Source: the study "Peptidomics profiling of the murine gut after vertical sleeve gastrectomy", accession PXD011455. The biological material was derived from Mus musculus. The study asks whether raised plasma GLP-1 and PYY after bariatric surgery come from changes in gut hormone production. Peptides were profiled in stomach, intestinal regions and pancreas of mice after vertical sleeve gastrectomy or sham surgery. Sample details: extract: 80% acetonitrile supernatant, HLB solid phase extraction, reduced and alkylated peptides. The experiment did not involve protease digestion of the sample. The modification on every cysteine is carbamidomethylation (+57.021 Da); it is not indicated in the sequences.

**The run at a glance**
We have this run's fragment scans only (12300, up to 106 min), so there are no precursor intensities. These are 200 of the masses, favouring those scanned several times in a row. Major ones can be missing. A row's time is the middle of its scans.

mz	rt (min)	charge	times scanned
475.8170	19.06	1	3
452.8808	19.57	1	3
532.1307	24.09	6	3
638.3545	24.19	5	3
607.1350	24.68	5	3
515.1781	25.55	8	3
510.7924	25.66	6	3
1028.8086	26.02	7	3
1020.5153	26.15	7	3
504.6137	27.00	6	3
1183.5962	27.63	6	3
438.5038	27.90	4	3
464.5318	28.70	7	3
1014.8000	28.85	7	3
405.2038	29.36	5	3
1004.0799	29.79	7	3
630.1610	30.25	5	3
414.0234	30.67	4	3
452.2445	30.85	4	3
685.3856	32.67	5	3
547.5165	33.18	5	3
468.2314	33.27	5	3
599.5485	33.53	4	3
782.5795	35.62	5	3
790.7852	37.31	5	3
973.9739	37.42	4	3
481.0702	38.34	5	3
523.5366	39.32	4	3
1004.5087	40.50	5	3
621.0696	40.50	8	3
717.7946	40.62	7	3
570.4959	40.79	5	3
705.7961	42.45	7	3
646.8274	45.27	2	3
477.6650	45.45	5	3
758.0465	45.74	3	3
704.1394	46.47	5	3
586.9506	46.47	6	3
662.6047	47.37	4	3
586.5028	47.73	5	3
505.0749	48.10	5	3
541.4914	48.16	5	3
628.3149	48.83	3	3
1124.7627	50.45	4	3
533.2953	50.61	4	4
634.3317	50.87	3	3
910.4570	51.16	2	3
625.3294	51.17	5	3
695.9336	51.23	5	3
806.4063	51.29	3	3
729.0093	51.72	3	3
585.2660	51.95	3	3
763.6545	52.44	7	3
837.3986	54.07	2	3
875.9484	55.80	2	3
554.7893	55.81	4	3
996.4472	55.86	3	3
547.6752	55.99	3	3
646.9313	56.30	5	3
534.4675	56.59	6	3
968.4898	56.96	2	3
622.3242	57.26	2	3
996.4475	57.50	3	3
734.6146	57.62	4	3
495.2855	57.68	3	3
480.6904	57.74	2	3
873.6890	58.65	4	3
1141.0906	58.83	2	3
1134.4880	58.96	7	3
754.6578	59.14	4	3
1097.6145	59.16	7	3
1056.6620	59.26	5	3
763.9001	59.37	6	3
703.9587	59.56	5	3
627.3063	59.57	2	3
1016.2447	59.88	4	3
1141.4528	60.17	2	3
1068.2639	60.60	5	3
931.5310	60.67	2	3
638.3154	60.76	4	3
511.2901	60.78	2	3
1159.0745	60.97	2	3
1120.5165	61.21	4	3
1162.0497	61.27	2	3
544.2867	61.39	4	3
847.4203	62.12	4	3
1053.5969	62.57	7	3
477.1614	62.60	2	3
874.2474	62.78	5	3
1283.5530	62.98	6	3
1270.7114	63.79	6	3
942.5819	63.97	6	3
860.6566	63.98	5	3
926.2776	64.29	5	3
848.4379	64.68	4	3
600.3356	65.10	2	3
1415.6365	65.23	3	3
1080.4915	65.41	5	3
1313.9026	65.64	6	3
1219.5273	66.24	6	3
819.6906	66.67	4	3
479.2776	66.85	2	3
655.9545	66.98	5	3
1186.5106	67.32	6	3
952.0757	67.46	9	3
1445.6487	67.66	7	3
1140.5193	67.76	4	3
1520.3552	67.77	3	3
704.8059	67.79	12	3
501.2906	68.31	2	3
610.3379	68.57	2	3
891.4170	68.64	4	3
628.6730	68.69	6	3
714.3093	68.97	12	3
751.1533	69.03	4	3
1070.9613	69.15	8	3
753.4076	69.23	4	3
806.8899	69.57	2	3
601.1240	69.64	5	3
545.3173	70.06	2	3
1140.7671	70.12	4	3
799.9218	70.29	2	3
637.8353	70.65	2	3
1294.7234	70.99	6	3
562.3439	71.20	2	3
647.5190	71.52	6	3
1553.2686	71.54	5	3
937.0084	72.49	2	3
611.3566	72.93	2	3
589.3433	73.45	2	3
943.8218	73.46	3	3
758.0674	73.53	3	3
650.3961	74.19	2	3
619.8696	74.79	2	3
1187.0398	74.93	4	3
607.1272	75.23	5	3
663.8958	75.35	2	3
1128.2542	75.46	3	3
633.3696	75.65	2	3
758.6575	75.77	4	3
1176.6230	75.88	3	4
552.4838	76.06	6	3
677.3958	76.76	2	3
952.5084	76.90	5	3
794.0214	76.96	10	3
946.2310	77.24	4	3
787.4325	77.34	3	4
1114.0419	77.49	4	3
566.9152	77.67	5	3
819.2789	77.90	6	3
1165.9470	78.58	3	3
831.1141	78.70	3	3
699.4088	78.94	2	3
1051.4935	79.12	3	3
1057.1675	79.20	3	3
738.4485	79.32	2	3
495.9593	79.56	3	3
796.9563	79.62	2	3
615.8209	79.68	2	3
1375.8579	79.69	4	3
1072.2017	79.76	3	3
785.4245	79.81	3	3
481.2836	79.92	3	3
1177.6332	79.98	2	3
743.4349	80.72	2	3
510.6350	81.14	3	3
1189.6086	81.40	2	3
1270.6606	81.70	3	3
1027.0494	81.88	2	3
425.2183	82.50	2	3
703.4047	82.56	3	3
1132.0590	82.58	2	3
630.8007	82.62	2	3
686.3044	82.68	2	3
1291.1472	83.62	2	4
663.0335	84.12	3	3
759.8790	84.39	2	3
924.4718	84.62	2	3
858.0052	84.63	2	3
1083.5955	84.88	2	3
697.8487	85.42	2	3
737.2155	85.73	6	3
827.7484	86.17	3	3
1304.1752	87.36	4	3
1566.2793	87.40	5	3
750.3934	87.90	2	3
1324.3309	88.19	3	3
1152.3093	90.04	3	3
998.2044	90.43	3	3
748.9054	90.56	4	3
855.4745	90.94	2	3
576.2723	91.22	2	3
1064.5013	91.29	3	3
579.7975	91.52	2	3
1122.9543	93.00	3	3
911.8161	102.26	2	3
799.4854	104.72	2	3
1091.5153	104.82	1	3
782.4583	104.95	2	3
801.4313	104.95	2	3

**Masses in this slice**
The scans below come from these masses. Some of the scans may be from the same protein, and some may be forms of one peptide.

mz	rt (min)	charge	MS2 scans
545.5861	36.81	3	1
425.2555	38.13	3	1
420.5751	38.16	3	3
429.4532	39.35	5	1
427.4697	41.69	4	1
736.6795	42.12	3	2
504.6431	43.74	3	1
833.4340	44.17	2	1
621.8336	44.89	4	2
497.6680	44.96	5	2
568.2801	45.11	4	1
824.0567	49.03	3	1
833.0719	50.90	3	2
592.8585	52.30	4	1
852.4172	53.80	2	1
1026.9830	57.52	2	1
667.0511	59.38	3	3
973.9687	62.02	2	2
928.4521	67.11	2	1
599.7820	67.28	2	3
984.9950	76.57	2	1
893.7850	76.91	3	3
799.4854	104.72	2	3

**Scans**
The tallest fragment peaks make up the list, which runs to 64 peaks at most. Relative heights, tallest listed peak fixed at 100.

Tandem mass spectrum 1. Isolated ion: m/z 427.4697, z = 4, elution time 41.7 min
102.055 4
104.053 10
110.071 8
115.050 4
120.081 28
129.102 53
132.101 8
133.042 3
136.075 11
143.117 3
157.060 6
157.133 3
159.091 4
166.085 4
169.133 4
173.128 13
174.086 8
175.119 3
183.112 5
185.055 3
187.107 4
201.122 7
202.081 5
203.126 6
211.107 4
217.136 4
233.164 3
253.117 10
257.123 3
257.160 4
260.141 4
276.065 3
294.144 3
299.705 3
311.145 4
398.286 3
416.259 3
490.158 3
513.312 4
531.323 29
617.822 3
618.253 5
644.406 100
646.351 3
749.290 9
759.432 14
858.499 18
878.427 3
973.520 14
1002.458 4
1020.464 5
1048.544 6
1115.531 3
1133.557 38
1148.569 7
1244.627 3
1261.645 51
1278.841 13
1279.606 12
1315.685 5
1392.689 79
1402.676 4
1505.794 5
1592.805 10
First choice: NSIMKCDVDIRKDL (confidence 99%)
From: Actin, cytoplasmic 1 (Actb, P60710) (or a close relative)
Annotation: {"imm. M": 104.053, "y(1)": 132.101, "imm. C(cam)": 133.042, "int SI-CO": 173.128, "a(2)": 174.086, "int SI-H2O": 183.112, "b(2)-NH3": 185.055, "int SI": 201.122, "b(2)": 202.081, "y(4)-H2O(2+)": 257.160, "int MK": 260.141, "int CD": 276.065, "int IRK": 398.286, "int CDVD": 490.158, "y(4)-H2O": 513.312, "y(4)": 531.323, "y(5)": 644.406, "y(6)": 759.432, "y(7)": 858.499, "y(8)": 973.520, "y(9)": 1133.557, "y(10)-NH3": 1244.627, "y(10)": 1261.645, "y(11)": 1392.689, "y(13)": 1592.805}

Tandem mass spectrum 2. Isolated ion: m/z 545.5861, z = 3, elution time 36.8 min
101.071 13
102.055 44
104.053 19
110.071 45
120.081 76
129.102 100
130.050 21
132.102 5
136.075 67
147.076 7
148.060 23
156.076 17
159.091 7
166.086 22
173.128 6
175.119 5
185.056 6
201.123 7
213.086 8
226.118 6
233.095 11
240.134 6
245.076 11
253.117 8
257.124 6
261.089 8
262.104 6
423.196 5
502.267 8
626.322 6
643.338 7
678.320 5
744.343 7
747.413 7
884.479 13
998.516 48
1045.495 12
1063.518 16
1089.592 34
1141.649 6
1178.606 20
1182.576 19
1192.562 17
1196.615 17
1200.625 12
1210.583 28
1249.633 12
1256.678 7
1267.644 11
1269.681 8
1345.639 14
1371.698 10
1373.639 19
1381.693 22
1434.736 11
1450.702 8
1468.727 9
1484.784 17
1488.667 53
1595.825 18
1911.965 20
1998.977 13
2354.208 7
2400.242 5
First choice: MEKIWHHTFYNE (confidence 99%)
From: Actin, cytoplasmic 1 (Actb, P60710) (or a close relative)
Annotation: {"imm. E": 102.055, "imm. M": 104.053, "imm. H": 110.071, "imm. F": 120.081, "y(1)-H2O": 130.050, "imm. Y": 136.075, "y(1)": 148.060, "imm. W": 159.091, "a(2)": 233.095, "y(2)-NH3": 245.076, "b(2)": 261.089, "y(2)": 262.104, "b(4)": 502.267, "b(10)-H2O(2+)": 678.320, "b(11)(2+)": 744.343, "b(8)-H2O": 1045.495, "b(8)": 1063.518, "a(9)": 1182.576, "b(9)-H2O": 1192.562, "b(9)": 1210.583, "a(10)": 1345.639, "b(10)": 1373.639}

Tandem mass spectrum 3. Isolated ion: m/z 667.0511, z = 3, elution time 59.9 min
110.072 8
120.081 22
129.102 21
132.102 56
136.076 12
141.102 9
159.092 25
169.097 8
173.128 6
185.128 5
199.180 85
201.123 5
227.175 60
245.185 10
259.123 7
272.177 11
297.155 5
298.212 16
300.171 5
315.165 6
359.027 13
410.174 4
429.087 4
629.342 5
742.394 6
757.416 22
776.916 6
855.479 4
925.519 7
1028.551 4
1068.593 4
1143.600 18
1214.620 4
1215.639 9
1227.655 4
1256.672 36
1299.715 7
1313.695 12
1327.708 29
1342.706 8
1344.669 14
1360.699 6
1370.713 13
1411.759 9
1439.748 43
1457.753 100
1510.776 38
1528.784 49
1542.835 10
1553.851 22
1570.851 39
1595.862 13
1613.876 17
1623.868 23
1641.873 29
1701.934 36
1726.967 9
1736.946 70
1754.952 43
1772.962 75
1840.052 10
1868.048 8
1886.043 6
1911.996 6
First choice: IIAPPERKYSVWIGGSIL (confidence 90%)
From: Actin, cytoplasmic 1 (Actb, P60710) (or a close relative)
Annotation: {"y(1)": 132.102, "imm. Y": 136.076, "imm. W": 159.092, "a(2)": 199.180, "b(2)": 227.175, "y(2)": 245.185, "b(3)": 298.212, "int IGGS": 315.165, "b(17)-H2O(2+)": 925.519, "y(15)": 1701.934, "a(16)": 1726.967, "b(16)-H2O": 1736.946, "b(16)": 1754.952, "y(16)": 1772.962, "a(17)": 1840.052, "b(17)": 1868.048, "y(17)": 1886.043}

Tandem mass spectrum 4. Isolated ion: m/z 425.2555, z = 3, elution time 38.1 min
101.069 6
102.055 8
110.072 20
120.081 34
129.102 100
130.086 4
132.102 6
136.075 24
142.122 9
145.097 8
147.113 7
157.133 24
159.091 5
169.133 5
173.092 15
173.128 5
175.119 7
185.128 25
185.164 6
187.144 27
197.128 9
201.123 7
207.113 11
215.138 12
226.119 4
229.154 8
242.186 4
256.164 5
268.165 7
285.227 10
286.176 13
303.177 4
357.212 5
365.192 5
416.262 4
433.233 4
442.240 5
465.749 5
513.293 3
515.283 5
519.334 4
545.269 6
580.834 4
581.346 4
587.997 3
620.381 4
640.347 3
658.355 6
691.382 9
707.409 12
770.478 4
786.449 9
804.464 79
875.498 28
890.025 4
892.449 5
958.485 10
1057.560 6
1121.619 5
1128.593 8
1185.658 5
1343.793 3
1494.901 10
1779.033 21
First choice: ITALAPSTMKIK (confidence 99%)
From: Actin, cytoplasmic 1 (Actb, P60710) (or a close relative)
Annotation: {"y(1)-H2O": 129.102, "y(1)-NH3": 130.086, "y(1)": 147.113, "a(2)": 187.144, "b(2)-H2O": 197.128, "b(2)": 215.138, "y(2)-H2O": 242.186, "int ALA": 256.164, "b(3)-H2O": 268.165, "b(3)": 286.176, "int TALA": 357.212, "y(4)": 519.334, "y(11)(2+)": 580.834, "y(5)": 620.381, "int PSTMKI": 658.355, "y(6)": 707.409, "y(7)-H2O": 786.449, "y(7)": 804.464, "y(8)": 875.498}

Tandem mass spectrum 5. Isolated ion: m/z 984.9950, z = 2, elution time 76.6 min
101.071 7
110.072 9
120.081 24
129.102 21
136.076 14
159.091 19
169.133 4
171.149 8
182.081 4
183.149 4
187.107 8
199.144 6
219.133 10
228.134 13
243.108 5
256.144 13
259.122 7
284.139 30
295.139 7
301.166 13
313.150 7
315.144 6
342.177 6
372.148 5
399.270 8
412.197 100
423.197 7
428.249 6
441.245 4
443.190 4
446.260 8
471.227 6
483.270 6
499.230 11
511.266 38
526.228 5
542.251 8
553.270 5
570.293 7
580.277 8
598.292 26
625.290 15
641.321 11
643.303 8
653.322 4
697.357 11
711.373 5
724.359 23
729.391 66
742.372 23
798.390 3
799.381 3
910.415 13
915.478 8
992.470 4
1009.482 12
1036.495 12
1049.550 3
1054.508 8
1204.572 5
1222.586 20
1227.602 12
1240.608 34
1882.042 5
First choice: VVGGQEATPNTWPWQVSL (confidence 99%)
From: Chymotrypsin-like elastase family member 2A (Cela2a, P05208)
Annotation: {"imm. Q": 101.071, "imm. W": 159.091, "a(2)": 171.149, "b(2)": 199.144, "y(2)": 219.133, "int GGQ": 243.108, "int TPN-H2O": 295.139, "int TPN": 313.150, "int VGGQ": 342.177, "int GGQE": 372.148, "int PWQ": 412.197, "y(4)-H2O": 428.249, "b(5)": 441.245, "y(4)": 446.260, "int PNTW": 499.230, "int PWQV": 511.266, "b(6)": 570.293, "int PWQVS": 598.292, "b(7)": 641.321, "y(6)-H2O": 711.373, "b(8)-H2O": 724.359, "y(6)": 729.391, "b(8)": 742.372, "y(7)": 915.478, "b(11)-H2O": 1036.495, "b(11)": 1054.508, "b(12)-H2O": 1222.586, "y(10)": 1227.602, "b(12)": 1240.608}

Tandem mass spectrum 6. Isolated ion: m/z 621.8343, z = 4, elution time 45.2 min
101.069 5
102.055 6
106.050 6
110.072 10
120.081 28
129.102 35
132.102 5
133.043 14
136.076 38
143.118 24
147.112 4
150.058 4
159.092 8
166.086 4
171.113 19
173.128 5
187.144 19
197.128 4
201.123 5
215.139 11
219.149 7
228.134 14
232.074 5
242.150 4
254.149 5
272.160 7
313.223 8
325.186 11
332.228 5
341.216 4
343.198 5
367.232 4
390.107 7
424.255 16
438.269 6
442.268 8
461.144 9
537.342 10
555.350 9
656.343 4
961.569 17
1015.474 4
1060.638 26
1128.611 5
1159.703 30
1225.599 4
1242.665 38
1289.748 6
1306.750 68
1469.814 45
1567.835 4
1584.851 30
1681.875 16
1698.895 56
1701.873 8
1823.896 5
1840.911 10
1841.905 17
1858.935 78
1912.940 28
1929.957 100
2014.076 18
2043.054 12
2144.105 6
First choice: VAGLTIACNDYFVVNMKQKGKK (confidence 99%)
From: Protein S100-A10 (S100a10, P08207)
Annotation: {"imm. Q": 101.069, "imm. F": 120.081, "y(1)-H2O": 129.102, "imm. C(cam)": 133.043, "imm. Y": 136.076, "a(2)": 143.118, "y(1)": 147.112, "b(2)": 171.113, "int LT-CO": 187.144, "int LT-H2O": 197.128, "int LT": 215.139, "b(3)": 228.134, "int AC": 232.074, "int AGL": 242.150, "int GLT-H2O": 254.149, "int GLT": 272.160, "a(4)": 313.223, "y(3)": 332.228, "b(4)": 341.216, "int AGLT": 343.198, "int CND": 390.107, "y(7)(2+)": 424.255, "b(5)": 442.268, "int ACND": 461.144, "b(6)-H2O": 537.342, "b(6)": 555.350, "y(8)": 961.569, "b(10)": 1015.474, "y(9)": 1060.638, "y(10)": 1159.703, "y(11)-NH3": 1289.748, "y(11)": 1306.750, "y(12)": 1469.814, "y(13)-NH3": 1567.835, "y(13)": 1584.851, "y(14)-NH3": 1681.875, "y(14)": 1698.895, "y(15)-H2O": 1840.911, "y(15)-NH3": 1841.905, "y(15)": 1858.935, "y(16)-NH3": 1912.940, "y(16)": 1929.957, "y(17)": 2043.054, "y(18)": 2144.105}

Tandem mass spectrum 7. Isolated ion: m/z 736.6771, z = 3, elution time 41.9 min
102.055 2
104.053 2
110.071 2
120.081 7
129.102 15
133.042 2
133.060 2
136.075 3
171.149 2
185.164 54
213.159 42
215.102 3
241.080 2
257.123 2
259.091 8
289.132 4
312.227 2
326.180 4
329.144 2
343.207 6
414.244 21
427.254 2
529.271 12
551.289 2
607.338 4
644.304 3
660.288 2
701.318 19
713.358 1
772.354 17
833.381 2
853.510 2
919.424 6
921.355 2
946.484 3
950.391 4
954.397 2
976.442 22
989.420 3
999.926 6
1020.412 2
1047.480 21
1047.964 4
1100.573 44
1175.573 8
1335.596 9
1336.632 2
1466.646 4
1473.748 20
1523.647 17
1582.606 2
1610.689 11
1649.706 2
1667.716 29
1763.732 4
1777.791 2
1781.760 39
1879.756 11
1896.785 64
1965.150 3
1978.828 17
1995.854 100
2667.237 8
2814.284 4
First choice: LVVDNGSGMCKAGFAGDDAPRA (confidence 99%)
From: Actin, cytoplasmic 1 (Actb, P60710)
Annotation: {"imm. M": 104.053, "imm. F": 120.081, "imm. C(cam)": 133.042, "a(2)": 185.164, "b(2)": 213.159, "int VD": 215.102, "int CK": 289.132, "b(3)": 312.227, "y(3)-NH3": 326.180, "int VDN": 329.144, "y(3)": 343.207, "y(4)": 414.244, "b(4)": 427.254, "y(5)": 529.271, "y(7)": 701.318, "y(8)": 772.354, "y(9)": 919.424, "y(10)": 976.442, "y(20)-H2O(2+)": 989.420, "y(11)": 1047.480, "y(21)(2+)": 1047.964, "y(12)": 1175.573, "y(13)": 1335.596, "y(14)": 1466.646, "y(16)": 1610.689, "y(17)-H2O": 1649.706, "y(17)": 1667.716, "y(18)": 1781.760, "y(19)-NH3": 1879.756, "y(19)": 1896.785, "y(20)-NH3": 1978.828, "y(20)": 1995.854}

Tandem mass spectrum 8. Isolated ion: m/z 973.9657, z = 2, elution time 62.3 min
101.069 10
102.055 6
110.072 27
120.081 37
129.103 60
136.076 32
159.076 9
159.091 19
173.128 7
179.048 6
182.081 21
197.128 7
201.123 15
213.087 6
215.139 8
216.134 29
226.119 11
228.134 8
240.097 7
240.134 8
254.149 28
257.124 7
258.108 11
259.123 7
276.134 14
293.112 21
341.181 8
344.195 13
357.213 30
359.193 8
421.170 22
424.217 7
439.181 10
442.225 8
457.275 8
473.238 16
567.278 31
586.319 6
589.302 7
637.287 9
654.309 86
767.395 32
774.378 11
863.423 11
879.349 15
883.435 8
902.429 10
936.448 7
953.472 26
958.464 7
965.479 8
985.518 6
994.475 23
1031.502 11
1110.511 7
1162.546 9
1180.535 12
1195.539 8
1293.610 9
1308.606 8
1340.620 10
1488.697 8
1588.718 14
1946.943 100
First choice: ASLSTFQQMWISKQEY (confidence 99%)
From: Actin, cytoplasmic 1 (Actb, P60710) (or a close relative)
Annotation: {"imm. E": 102.055, "imm. F": 120.081, "imm. Y": 136.076, "b(2)": 159.076, "imm. W": 159.091, "int SL-CO": 173.128, "y(1)": 182.081, "int SL": 201.123, "int SK": 216.134, "int QE-H2O": 240.097, "b(3)-H2O": 254.149, "int QQ": 257.124, "int QE": 258.108, "int FQ": 276.134, "y(2)-H2O": 293.112, "b(4)-H2O": 341.181, "int SKQ": 344.195, "b(4)": 359.193, "y(3)-H2O": 421.170, "y(3)": 439.181, "b(5)-H2O": 442.225, "int ISKQ": 457.275, "int SKQE": 473.238, "y(4)": 567.278, "b(6)-H2O": 589.302, "y(5)-NH3": 637.287, "y(5)": 654.309, "y(6)": 767.395, "b(8)": 863.423, "b(15)(2+)": 883.435, "y(7)-NH3": 936.448, "y(7)": 953.472, "b(9)": 994.475, "b(10)-H2O": 1162.546, "b(10)": 1180.535, "y(9)-NH3": 1195.539, "b(11)": 1293.610, "y(10)": 1340.620, "y(12)": 1588.718}

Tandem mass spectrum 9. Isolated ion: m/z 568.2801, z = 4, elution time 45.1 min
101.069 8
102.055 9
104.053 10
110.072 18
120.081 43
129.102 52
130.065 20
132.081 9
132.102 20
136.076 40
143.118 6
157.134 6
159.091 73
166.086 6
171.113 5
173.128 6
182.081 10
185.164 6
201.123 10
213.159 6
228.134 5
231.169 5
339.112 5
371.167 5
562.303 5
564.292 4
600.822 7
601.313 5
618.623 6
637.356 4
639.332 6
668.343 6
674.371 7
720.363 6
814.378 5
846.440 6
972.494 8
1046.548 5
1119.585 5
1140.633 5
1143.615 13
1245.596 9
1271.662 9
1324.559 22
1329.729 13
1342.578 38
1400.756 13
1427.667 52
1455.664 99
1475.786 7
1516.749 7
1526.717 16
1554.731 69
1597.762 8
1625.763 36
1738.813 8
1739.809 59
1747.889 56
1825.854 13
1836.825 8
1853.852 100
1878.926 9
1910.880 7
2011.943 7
First choice: SSGRWRHNCGGSLVANNWVL (confidence 90%)
From: Chymotrypsin-like elastase family member 2A (Cela2a, P05208)
Annotation: {"imm. H": 110.072, "y(1)": 132.102, "int VA-CO": 143.118, "imm. W": 159.091, "int VA": 171.113, "int SL-CO": 173.128, "int SL": 201.123, "y(2)-H2O": 213.159, "y(2)": 231.169, "b(4)-NH3": 371.167, "b(17)(3+)": 618.623, "b(12)-H2O": 1324.559, "b(12)": 1342.578, "a(13)": 1427.667, "b(13)": 1455.664, "b(14)": 1554.731, "a(15)": 1597.762, "b(15)": 1625.763, "b(16)": 1739.809, "a(17)": 1825.854, "b(17)-NH3": 1836.825, "b(17)": 1853.852}

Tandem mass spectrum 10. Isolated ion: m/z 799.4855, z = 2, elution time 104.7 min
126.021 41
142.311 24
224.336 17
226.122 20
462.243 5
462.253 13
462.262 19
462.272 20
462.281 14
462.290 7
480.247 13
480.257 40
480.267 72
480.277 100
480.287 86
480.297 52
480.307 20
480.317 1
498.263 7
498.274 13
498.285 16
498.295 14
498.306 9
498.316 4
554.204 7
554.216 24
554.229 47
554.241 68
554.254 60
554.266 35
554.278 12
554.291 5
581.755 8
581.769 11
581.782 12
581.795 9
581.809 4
First choice: no confident match

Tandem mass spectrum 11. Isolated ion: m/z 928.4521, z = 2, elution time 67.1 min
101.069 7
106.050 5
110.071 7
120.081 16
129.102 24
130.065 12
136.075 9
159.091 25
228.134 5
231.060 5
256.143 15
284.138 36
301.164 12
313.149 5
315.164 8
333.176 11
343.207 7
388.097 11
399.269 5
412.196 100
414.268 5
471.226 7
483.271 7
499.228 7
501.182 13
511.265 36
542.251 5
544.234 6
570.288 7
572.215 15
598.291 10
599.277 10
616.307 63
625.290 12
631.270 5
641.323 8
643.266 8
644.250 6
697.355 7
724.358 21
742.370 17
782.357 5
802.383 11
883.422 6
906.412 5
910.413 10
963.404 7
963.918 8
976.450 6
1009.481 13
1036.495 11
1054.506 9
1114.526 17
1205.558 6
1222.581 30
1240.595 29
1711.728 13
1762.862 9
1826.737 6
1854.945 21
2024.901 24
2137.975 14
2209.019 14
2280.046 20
Against scan 5, this peptide measures about 113.09 Da lighter. The peaks in common include that scan's b(6), b(7), b(8), b(11) and b(12). Shifted by that mass: that scan's y(2) to 106.050 (y(1) here), y(4) to 333.176 (y(3) here), y(6) to 616.307 (y(5) here), y(7) to 802.383 (y(6) here), y(10) to 1114.526 (y(9) here).
First choice: VVGGQEATPNTWPWQVS (confidence 90%)
From: Chymotrypsin-like elastase family member 2A (Cela2a, P05208)
Annotation: {"imm. Q": 101.069, "y(1)": 106.050, "imm. W": 159.091, "int TPN": 313.149, "y(3)-H2O": 315.164, "y(3)": 333.176, "int PWQ": 412.196, "int PNTW": 499.228, "int PWQV": 511.265, "b(6)": 570.288, "y(5)-H2O": 598.291, "y(5)-NH3": 599.277, "y(5)": 616.307, "b(7)": 641.323, "b(8)-H2O": 724.358, "b(8)": 742.370, "int PNTWPW": 782.357, "y(6)": 802.383, "b(11)-H2O": 1036.495, "b(11)": 1054.506, "y(9)": 1114.526, "b(12)-H2O": 1222.581, "b(12)": 1240.595}

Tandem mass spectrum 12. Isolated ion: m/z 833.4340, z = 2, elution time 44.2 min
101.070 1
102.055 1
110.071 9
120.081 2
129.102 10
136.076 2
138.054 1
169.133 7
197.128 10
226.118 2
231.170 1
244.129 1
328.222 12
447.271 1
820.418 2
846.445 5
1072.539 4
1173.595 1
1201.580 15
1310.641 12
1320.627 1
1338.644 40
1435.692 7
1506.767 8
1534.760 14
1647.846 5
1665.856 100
First choice: YNELRVAPEEHPVL (confidence 90%)
From: Actin, cytoplasmic 1 (Actb, P60710) (or a close relative)
Annotation: {"imm. E": 102.055, "imm. H": 110.071, "imm. Y": 136.076, "int PV-CO": 169.133, "int PV": 197.128, "y(2)": 231.170, "y(3)": 328.222, "y(4)-H2O": 447.271, "y(7)": 820.418, "b(7)": 846.445, "b(9)": 1072.539, "b(10)": 1201.580, "a(11)": 1310.641, "b(11)-H2O": 1320.627, "b(11)": 1338.644, "b(12)": 1435.692, "a(13)": 1506.767, "b(13)": 1534.760, "parent": 1665.856}

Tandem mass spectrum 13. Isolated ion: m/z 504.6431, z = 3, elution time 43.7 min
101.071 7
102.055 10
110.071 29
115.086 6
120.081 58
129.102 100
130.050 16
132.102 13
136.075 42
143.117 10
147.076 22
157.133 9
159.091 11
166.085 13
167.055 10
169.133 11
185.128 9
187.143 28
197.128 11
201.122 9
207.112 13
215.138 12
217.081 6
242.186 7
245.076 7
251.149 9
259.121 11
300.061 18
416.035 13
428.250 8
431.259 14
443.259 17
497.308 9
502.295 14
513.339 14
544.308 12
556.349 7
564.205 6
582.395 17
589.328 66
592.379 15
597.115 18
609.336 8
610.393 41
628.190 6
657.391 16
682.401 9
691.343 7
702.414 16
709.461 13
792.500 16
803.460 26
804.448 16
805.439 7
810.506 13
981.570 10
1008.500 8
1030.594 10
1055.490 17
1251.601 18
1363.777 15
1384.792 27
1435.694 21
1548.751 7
First choice: IKLASPVTLSKNIQ (confidence 98%)
From: Chymotrypsin-like elastase family member 2A (Cela2a, P05208)
Annotation: {"imm. Q": 101.071, "y(1)-NH3": 130.050, "y(1)": 147.076, "b(3)-H2O(2+)": 169.133, "b(2)": 242.186, "y(8)-NH3(2+)": 443.259, "y(4)": 502.295, "b(5)": 513.339, "a(6)": 582.395, "y(5)": 589.328, "b(6)-H2O": 592.379, "b(6)": 610.393, "y(6)": 702.414, "b(7)": 709.461, "b(8)-H2O": 792.500, "y(7)": 803.460, "b(8)": 810.506, "y(9)-H2O": 981.570}

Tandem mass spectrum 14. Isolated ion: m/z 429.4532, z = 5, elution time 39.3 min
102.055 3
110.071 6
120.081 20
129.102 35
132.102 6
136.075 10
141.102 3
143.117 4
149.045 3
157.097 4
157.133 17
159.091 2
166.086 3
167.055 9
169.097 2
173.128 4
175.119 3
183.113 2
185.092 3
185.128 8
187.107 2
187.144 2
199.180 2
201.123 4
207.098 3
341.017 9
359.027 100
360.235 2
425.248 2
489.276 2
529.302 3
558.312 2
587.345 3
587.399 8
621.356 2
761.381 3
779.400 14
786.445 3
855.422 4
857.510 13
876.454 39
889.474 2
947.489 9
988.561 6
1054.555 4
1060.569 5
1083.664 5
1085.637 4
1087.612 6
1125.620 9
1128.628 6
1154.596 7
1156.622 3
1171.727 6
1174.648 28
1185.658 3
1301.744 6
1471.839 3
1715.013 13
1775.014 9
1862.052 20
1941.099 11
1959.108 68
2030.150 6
First choice: LAPSTMKIKIIAPPERKYS (confidence 99%)
From: Actin, cytoplasmic 1 (Actb, P60710) (or a close relative)
Annotation: {"imm. E": 102.055, "imm. Y": 136.075, "a(2)": 157.133, "b(2)": 185.128, "y(10)(2+)": 587.345, "y(16)(3+)": 621.356, "y(6)-H2O": 761.381, "y(6)": 779.400, "y(7)": 876.454, "y(8)": 947.489, "y(9)": 1060.569, "b(10)": 1083.664, "y(10)-NH3": 1156.622, "y(11)": 1301.744, "y(15)": 1775.014, "y(16)": 1862.052, "y(17)-H2O": 1941.099, "y(17)": 1959.108, "y(18)": 2030.150}

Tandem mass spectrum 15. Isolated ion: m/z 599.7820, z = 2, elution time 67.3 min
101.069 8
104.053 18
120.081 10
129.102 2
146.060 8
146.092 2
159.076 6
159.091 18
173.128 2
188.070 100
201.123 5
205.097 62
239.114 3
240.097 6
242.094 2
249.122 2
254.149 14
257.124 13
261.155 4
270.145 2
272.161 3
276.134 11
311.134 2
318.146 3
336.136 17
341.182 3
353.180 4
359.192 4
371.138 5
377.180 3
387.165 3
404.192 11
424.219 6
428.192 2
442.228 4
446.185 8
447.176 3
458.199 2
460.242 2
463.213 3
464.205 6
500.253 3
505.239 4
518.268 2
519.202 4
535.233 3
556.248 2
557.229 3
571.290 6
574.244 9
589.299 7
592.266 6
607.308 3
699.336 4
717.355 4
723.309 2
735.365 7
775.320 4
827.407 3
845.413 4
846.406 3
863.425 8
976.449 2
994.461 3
Compared with scan 8, the neutral mass is about 748.37 Da lighter. Recurring here: that scan's b(2), b(4), b(8) and b(9).
First choice: ASLSTFQQMW (confidence 99%)
From: Actin, cytoplasmic 1 (Actb, P60710) (or a close relative)
Annotation: {"imm. M": 104.053, "imm. F": 120.081, "b(2)": 159.076, "imm. W": 159.091, "int SL-CO": 173.128, "int SL": 201.123, "y(1)": 205.097, "int TF": 249.122, "b(3)-H2O": 254.149, "int QQ": 257.124, "b(3)": 272.161, "int FQ": 276.134, "y(2)": 336.136, "b(4)-H2O": 341.182, "b(4)": 359.192, "int TFQ": 377.180, "int FQQ": 404.192, "b(5)-H2O": 442.228, "y(3)-H2O": 446.185, "y(3)-NH3": 447.176, "b(5)": 460.242, "int TFQQ": 505.239, "int FQQM": 535.233, "y(4)-H2O": 574.244, "b(6)-H2O": 589.299, "b(6)": 607.308, "b(7)-H2O": 717.355, "b(7)": 735.365, "b(8)-H2O": 845.413, "b(8)-NH3": 846.406, "b(8)": 863.425, "b(9)-H2O": 976.449, "b(9)": 994.461}

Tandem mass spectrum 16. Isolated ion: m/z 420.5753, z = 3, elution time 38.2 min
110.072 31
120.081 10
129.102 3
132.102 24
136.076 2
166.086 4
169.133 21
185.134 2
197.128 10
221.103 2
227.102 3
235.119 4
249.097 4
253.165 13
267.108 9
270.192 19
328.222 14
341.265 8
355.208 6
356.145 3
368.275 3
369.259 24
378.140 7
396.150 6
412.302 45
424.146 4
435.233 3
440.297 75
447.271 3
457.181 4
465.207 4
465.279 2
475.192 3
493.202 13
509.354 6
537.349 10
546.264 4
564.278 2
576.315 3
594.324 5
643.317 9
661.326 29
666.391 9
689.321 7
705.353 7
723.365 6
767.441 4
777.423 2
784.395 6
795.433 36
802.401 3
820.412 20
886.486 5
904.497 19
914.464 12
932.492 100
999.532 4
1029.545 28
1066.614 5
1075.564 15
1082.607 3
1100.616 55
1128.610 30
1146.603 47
Compared with scan 12, the neutral mass is about 406.15 Da lighter. Recurring here: that scan's y(3) and y(7). Shifted by that mass: scan 12's b(7) to 440.297 (b(4) here), b(9) to 666.391 (b(6) here), b(10) to 795.433 (b(7) here), b(11) to 932.492 (b(8) here), b(12) to 1029.545 (b(9) here).
First choice: LRVAPEEHPVL (confidence 99%)
From: Actin, cytoplasmic 1 (Actb, P60710) (or a close relative)
Annotation: {"imm. H": 110.072, "y(1)": 132.102, "int PV-CO": 169.133, "b(3)(2+)": 185.134, "int PV": 197.128, "int PE": 227.102, "int HP": 235.119, "int EH-H2O": 249.097, "b(2)-NH3": 253.165, "int EH": 267.108, "b(2)": 270.192, "y(3)": 328.222, "a(3)": 341.265, "int PEE": 356.145, "b(3)": 369.259, "int EEH-H2O": 378.140, "int EEH": 396.150, "a(4)": 412.302, "b(4)": 440.297, "y(4)-H2O": 447.271, "y(4)": 465.279, "int PEEH": 493.202, "a(5)": 509.354, "b(5)": 537.349, "y(5)-H2O": 576.315, "y(5)": 594.324, "b(6)": 666.391, "int PEEHPV": 689.321, "y(6)-H2O": 705.353, "y(6)": 723.365, "a(7)": 767.441, "b(7)-H2O": 777.423, "b(7)": 795.433, "y(7)-H2O": 802.401, "y(7)": 820.412, "a(8)": 904.497, "b(8)": 932.492, "b(9)": 1029.545, "a(10)": 1100.616, "b(10)": 1128.610}

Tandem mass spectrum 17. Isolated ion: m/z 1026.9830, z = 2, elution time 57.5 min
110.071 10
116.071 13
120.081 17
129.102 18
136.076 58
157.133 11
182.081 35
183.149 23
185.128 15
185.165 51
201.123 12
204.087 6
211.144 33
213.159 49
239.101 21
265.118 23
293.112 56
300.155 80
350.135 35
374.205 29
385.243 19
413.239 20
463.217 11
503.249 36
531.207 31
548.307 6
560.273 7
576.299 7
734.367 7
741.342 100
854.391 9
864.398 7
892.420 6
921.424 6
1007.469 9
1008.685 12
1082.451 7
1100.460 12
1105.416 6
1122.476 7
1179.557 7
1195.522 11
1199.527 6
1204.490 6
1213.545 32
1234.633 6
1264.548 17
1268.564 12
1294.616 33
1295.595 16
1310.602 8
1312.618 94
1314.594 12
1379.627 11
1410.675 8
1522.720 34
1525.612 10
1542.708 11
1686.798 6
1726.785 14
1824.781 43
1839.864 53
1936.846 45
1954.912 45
First choice: IVMDSGDGVTHTVPIYEGY (confidence 90%)
From: Actin, cytoplasmic 1 (Actb, P60710) (or a close relative)
Annotation: {"imm. H": 110.071, "imm. Y": 136.076, "y(1)": 182.081, "a(2)": 185.165, "b(2)": 213.159, "y(2)": 239.101, "y(3)-H2O": 350.135, "int PIY": 374.205, "int IYEG": 463.217, "int PIYE": 503.249, "y(4)": 531.207, "int PIYEG": 560.273, "y(6)": 741.342, "y(10)": 1179.557, "b(12)": 1213.545, "b(13)-H2O": 1294.616, "b(13)": 1312.618}

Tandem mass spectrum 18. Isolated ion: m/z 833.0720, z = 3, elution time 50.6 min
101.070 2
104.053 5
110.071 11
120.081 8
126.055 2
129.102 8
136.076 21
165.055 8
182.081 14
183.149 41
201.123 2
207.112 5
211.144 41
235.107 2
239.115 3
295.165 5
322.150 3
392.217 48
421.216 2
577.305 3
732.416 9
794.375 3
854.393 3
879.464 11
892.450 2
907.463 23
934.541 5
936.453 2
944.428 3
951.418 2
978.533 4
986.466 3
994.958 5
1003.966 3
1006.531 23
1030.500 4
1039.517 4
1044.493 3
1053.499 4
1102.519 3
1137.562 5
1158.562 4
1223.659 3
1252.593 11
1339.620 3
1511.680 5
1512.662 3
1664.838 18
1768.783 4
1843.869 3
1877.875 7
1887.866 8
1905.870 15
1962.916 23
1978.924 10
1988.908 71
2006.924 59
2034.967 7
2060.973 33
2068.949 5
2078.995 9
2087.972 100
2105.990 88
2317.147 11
First choice: YASGRTTGIVMDSGDGVTHTVPIY (confidence 99%)
From: Actin, cytoplasmic 1 (Actb, P60710) (or a close relative)
Annotation: {"imm. M": 104.053, "imm. H": 110.071, "imm. Y": 136.076, "y(1)": 182.081, "int PI-CO": 183.149, "int VT": 201.123, "a(2)": 207.112, "int PI": 211.144, "b(2)": 235.107, "int TH": 239.115, "y(2)": 295.165, "y(3)": 392.217, "b(8)": 794.375, "a(9)": 879.464, "b(9)": 907.463, "b(19)-H2O(2+)": 944.428, "a(10)": 978.533, "b(20)-H2O(2+)": 994.958, "b(20)(2+)": 1003.966, "b(10)": 1006.531, "b(21)-H2O(2+)": 1044.493, "b(21)(2+)": 1053.499, "b(11)": 1137.562, "y(11)": 1158.562, "b(12)": 1252.593, "b(13)": 1339.620, "b(15)": 1511.680, "y(18)-H2O": 1843.869, "a(19)": 1877.875, "b(19)-H2O": 1887.866, "b(19)": 1905.870, "a(20)": 1978.924, "b(20)-H2O": 1988.908, "b(20)": 2006.924, "b(21)-H2O": 2087.972, "b(21)": 2105.990}

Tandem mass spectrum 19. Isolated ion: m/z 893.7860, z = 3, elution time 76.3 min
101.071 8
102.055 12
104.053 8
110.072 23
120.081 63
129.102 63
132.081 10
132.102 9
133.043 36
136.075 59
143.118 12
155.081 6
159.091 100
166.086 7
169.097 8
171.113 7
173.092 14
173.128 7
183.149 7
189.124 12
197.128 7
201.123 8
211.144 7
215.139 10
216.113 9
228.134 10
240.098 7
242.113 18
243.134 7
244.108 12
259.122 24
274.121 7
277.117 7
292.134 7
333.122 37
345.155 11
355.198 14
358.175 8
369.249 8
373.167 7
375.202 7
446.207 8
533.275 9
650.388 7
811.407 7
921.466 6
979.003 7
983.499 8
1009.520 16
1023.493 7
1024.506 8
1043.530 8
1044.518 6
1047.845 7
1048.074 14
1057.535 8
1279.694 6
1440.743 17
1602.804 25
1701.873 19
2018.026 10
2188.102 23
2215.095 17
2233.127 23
First choice: TACLPPAGTILPRNYVCYVTGWGL (confidence 90%)
From: Chymotrypsin-like elastase family member 2A (Cela2a, P05208)
Annotation: {"y(1)": 132.102, "imm. C(cam)": 133.043, "imm. Y": 136.075, "b(2)-H2O": 155.081, "imm. W": 159.091, "y(2)-H2O": 171.113, "b(2)": 173.092, "y(2)": 189.124, "b(3)": 333.122, "int TGW": 345.155, "y(3)": 375.202, "b(4)": 446.207, "y(5)": 533.275, "b(18)(2+)": 1024.506}

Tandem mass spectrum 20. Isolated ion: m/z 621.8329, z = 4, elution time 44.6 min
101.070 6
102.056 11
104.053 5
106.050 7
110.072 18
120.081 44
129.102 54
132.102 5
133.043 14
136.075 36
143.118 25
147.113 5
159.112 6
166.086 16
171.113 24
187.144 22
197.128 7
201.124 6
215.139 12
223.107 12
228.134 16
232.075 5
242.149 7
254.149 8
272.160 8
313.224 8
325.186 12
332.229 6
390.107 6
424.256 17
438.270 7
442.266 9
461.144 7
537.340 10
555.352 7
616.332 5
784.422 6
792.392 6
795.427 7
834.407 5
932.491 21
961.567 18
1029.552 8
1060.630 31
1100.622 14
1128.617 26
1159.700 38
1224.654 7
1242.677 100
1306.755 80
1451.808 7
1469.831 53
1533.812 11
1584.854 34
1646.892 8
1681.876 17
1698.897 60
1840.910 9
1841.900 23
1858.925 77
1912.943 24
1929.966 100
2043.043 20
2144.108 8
Same precursor as scan 6. The peaks in common include scan 6's y(11), y(12), y(13), y(14), y(15), y(16), y(17) and y(18).
First choice: VAGLTIACNDYFVVNMKQKGKK (confidence 99%)
From: Protein S100-A10 (S100a10, P08207)
Annotation: {"imm. Q": 101.070, "imm. M": 104.053, "imm. F": 120.081, "y(1)-H2O": 129.102, "imm. C(cam)": 133.043, "imm. Y": 136.075, "a(2)": 143.118, "y(1)": 147.113, "b(2)": 171.113, "int LT-CO": 187.144, "int LT-H2O": 197.128, "int LT": 215.139, "b(3)": 228.134, "int AC": 232.075, "int AGL": 242.149, "int GLT-H2O": 254.149, "int GLT": 272.160, "y(3)": 332.229, "int CND": 390.107, "b(5)": 442.266, "int ACND": 461.144, "b(6)-H2O": 537.340, "b(6)": 555.352, "y(13)-NH3(2+)": 784.422, "y(8)": 961.567, "y(9)": 1060.630, "y(10)": 1159.700, "y(11)": 1306.755, "y(12)": 1469.831, "y(13)": 1584.854, "y(14)-NH3": 1681.876, "y(14)": 1698.897, "y(15)-H2O": 1840.910, "y(15)-NH3": 1841.900, "y(15)": 1858.925, "y(16)-NH3": 1912.943, "y(16)": 1929.966, "y(17)": 2043.043, "y(18)": 2144.108}

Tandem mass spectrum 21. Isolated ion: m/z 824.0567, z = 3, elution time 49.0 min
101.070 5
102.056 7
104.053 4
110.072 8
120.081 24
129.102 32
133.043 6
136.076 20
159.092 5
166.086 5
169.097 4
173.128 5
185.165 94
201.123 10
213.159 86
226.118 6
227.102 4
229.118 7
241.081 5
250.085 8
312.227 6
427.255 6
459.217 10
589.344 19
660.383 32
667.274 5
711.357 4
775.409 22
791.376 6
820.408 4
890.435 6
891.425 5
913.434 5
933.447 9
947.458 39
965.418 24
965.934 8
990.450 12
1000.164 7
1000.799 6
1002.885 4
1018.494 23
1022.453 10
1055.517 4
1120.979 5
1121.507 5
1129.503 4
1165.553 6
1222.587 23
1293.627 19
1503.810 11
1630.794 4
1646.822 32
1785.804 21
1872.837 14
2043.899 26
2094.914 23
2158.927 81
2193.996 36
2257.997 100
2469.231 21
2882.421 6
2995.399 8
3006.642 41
Against scan 7, the neutral mass is about 262.14 Da heavier. Shared peaks include scan 7's b(2), b(3) and b(4). Shifted by that mass: that scan's y(16) to 1872.837 (y(18) here), y(18) to 2043.899 (y(20) here), y(19) to 2158.927 (y(21) here), y(20) to 2257.997 (y(22) here).
First choice: LVVDNGSGM(ox)CKAGFAGDDAPRAVF (confidence 99%)
From: Actin, cytoplasmic 1 (Actb, P60710)
Annotation: {"imm. M": 104.053, "imm. F": 120.081, "imm. C(cam)": 133.043, "y(1)": 166.086, "int AP": 169.097, "a(2)": 185.165, "b(2)": 213.159, "b(3)": 312.227, "b(4)": 427.255, "y(5)": 589.344, "y(6)": 660.383, "y(14)(2+)": 711.357, "y(7)": 775.409, "y(15)(2+)": 791.376, "y(8)": 890.435, "y(9)": 947.458, "y(20)-CH4SO(2+)": 990.450, "y(10)": 1018.494, "y(20)(2+)": 1022.453, "y(22)-NH3(2+)": 1120.979, "y(22)(2+)": 1129.503, "y(11)": 1165.553, "y(12)": 1222.587, "y(13)": 1293.627, "y(17)": 1785.804, "y(18)": 1872.837, "y(20)": 2043.899, "y(21)": 2158.927, "y(22)-CH4SO": 2193.996, "y(22)": 2257.997}

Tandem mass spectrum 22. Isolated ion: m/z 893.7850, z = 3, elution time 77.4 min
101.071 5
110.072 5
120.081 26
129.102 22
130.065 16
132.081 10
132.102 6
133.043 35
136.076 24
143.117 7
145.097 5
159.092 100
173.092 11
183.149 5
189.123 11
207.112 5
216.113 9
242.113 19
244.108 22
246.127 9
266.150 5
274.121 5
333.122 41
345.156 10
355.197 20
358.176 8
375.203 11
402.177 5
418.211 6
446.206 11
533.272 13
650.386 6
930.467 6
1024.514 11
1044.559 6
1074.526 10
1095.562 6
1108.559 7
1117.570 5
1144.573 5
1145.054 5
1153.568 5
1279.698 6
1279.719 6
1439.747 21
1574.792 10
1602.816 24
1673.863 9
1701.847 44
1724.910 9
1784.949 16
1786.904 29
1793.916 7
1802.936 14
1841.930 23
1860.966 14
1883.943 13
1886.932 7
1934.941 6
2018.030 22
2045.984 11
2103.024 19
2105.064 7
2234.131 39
The same precursor as scan 19. Shared peaks include that scan's b(2), b(3), b(4), b(18)(2+), y(1), y(2), y(3) and y(5).
First choice: TACLPPAGTILPRNYVCYVTGWGL (confidence 90%)
From: Chymotrypsin-like elastase family member 2A (Cela2a, P05208)
Annotation: {"y(1)": 132.102, "imm. C(cam)": 133.043, "imm. Y": 136.076, "a(2)": 145.097, "imm. W": 159.092, "b(2)": 173.092, "y(2)": 189.123, "int PPA": 266.150, "b(3)": 333.122, "int ACL": 345.156, "y(3)": 375.203, "int TGWG": 402.177, "a(4)": 418.211, "b(4)": 446.206, "y(5)": 533.272, "b(18)(2+)": 1024.514, "y(20)-H2O(2+)": 1108.559, "y(20)(2+)": 1117.570, "b(21)-NH3(2+)": 1144.573, "b(16)": 1724.910, "y(15)-NH3": 1793.916, "y(20)": 2234.131}

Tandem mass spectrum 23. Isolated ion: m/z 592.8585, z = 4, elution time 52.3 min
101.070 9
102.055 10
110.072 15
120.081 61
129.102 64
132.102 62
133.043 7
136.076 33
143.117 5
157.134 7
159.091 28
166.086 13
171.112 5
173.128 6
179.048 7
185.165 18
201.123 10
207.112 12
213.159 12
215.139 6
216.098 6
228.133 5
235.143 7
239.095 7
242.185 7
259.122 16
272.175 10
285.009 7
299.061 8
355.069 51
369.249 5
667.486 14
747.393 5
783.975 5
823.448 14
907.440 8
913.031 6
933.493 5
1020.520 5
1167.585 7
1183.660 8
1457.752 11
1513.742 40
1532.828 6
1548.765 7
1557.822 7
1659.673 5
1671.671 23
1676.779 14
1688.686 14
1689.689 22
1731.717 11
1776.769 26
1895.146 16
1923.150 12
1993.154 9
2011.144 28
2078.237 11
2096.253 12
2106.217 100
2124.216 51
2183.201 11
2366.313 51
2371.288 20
Against scan 3, this peptide measures about 369.27 Da heavier. Shared peaks include that scan's y(1). Moved by the same mass: scan 3's b(3) to 667.486 (b(6) here), b(16) to 2124.216 (b(19) here).
First choice: KIKIIAPPERKYSVWIGGSIL (confidence 90%)
From: Actin, cytoplasmic 1 (Actb, P60710) (or a close relative)
Annotation: {"imm. E": 102.055, "y(1)": 132.102, "imm. Y": 136.076, "imm. W": 159.091, "int IGG": 228.133, "b(2)": 242.185, "b(6)": 667.486, "a(16)": 1895.146, "b(16)": 1923.150, "b(19)-H2O": 2106.217, "b(19)": 2124.216}

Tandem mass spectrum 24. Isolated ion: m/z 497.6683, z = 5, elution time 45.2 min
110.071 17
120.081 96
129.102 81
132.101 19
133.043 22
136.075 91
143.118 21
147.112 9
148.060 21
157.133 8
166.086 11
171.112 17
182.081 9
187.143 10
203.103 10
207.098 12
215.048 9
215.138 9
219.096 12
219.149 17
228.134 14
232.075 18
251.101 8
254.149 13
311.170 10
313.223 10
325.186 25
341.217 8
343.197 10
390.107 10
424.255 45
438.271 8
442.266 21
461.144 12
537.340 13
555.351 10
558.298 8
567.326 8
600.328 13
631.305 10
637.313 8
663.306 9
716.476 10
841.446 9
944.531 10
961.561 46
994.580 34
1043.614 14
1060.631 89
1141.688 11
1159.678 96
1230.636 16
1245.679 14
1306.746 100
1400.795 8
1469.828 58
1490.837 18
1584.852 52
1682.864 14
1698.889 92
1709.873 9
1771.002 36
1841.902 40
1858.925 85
Same neutral mass as scan 20, in a different charge state. The peaks in common include scan 20's y(1), y(8), y(9), y(11), y(12), y(13), y(14) and y(15).
First choice: VAGLTIACNDYFVVNMKQKGKK (confidence 99%)
From: Protein S100-A10 (S100a10, P08207)
Annotation: {"imm. F": 120.081, "y(1)-H2O": 129.102, "imm. C(cam)": 133.043, "imm. Y": 136.075, "a(2)": 143.118, "y(1)": 147.112, "b(2)": 171.112, "int LT-CO": 187.143, "int LT": 215.138, "b(3)": 228.134, "int AC": 232.075, "a(4)": 313.223, "b(4)": 341.217, "int AGLT": 343.197, "int CND": 390.107, "y(7)(2+)": 424.255, "b(5)": 442.266, "int ACND": 461.144, "b(6)-H2O": 537.340, "b(6)": 555.351, "y(6)": 716.476, "y(14)-NH3(2+)": 841.446, "y(8)-NH3": 944.531, "y(8)": 961.561, "y(9)-NH3": 1043.614, "y(9)": 1060.631, "y(11)": 1306.746, "y(12)": 1469.828, "y(13)": 1584.852, "y(14)": 1698.889, "y(15)-NH3": 1841.902, "y(15)": 1858.925}

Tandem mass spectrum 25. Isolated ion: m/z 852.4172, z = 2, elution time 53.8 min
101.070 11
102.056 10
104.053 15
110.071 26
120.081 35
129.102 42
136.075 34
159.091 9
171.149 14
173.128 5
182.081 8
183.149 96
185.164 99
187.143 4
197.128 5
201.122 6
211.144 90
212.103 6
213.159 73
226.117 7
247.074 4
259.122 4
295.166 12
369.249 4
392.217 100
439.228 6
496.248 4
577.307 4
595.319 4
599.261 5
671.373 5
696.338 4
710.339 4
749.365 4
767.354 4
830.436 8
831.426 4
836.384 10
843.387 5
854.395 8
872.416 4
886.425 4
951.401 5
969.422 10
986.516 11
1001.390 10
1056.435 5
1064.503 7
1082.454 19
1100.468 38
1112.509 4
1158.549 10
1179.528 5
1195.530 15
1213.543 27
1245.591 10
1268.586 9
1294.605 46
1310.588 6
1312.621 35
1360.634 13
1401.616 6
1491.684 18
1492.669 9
Against scan 17, the neutral mass is about 349.13 Da lighter. The peaks in common include that scan's b(2), b(12), b(13) and y(1). Moved by the same mass: scan 17's y(6) to 392.217 (y(3) here), y(10) to 830.436 (y(7) here).
First choice: IVMDSGDGVTHTVPIY (confidence 99%)
From: Actin, cytoplasmic 1 (Actb, P60710) (or a close relative)
Annotation: {"imm. M": 104.053, "imm. H": 110.071, "imm. Y": 136.075, "int VT-CO": 173.128, "y(1)": 182.081, "int PI-CO": 183.149, "a(2)": 185.164, "int VP": 197.128, "int VT": 201.122, "int PI": 211.144, "b(2)": 213.159, "int MD": 247.074, "y(2)": 295.166, "y(3)": 392.217, "int VTHT": 439.228, "b(14)-H2O(2+)": 696.338, "y(7)": 830.436, "y(9)": 986.516, "b(11)": 1112.509, "b(12)-H2O": 1195.530, "b(12)": 1213.543, "y(12)": 1245.591, "b(13)-H2O": 1294.605, "b(13)": 1312.621, "y(13)": 1360.634, "y(14)": 1491.684}

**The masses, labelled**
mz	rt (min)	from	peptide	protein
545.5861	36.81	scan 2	MEKIWHHTFYNE	Actb (or a close relative)
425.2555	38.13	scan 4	ITALAPSTMKIK	Actb (or a close relative)
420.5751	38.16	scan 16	LRVAPEEHPVL	Actb (or a close relative)
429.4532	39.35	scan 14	LAPSTMKIKIIAPPERKYS	Actb (or a close relative)
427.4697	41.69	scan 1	NSIMKCDVDIRKDL	Actb (or a close relative)
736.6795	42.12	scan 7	LVVDNGSGMCKAGFAGDDAPRA	Actb
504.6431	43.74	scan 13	IKLASPVTLSKNIQ	Cela2a
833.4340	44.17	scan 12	YNELRVAPEEHPVL	Actb (or a close relative)
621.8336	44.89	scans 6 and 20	VAGLTIACNDYFVVNMKQKGKK	S100a10
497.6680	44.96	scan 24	VAGLTIACNDYFVVNMKQKGKK	S100a10
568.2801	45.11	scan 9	SSGRWRHNCGGSLVANNWVL	Cela2a
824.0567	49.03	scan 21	LVVDNGSGM(ox)CKAGFAGDDAPRAVF	Actb
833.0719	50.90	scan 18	YASGRTTGIVMDSGDGVTHTVPIY	Actb (or a close relative)
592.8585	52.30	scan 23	KIKIIAPPERKYSVWIGGSIL	Actb (or a close relative)
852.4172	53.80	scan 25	IVMDSGDGVTHTVPIY	Actb (or a close relative)
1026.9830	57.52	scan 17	IVMDSGDGVTHTVPIYEGY	Actb (or a close relative)
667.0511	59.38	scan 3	IIAPPERKYSVWIGGSIL	Actb (or a close relative)
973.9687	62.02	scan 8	ASLSTFQQMWISKQEY	Actb (or a close relative)
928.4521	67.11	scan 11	VVGGQEATPNTWPWQVS	Cela2a
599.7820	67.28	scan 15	ASLSTFQQMW	Actb (or a close relative)
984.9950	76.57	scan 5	VVGGQEATPNTWPWQVSL	Cela2a
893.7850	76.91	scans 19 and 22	TACLPPAGTILPRNYVCYVTGWGL	Cela2a
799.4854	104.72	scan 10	unlabelled	-

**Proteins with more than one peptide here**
- Scans 1, 2, 3, 4, 7, 8, 12, 14, 15, 16, 17, 18, 21, 23 and 25: 15 peptides of Actin, cytoplasmic 1 (Actb, P60710). These scans cover residues 8-31, 82-104, 143-169, 280-293 and 317-362 of its 375 residues. 13 of the peptides could also come from a close relative.
- Scans 5, 9, 11, 13, 19 and 22: 5 peptides of Chymotrypsin-like elastase family member 2A (Cela2a, P05208). These scans cover residues 31-48, 52-71 and 127-164 of its 271 residues.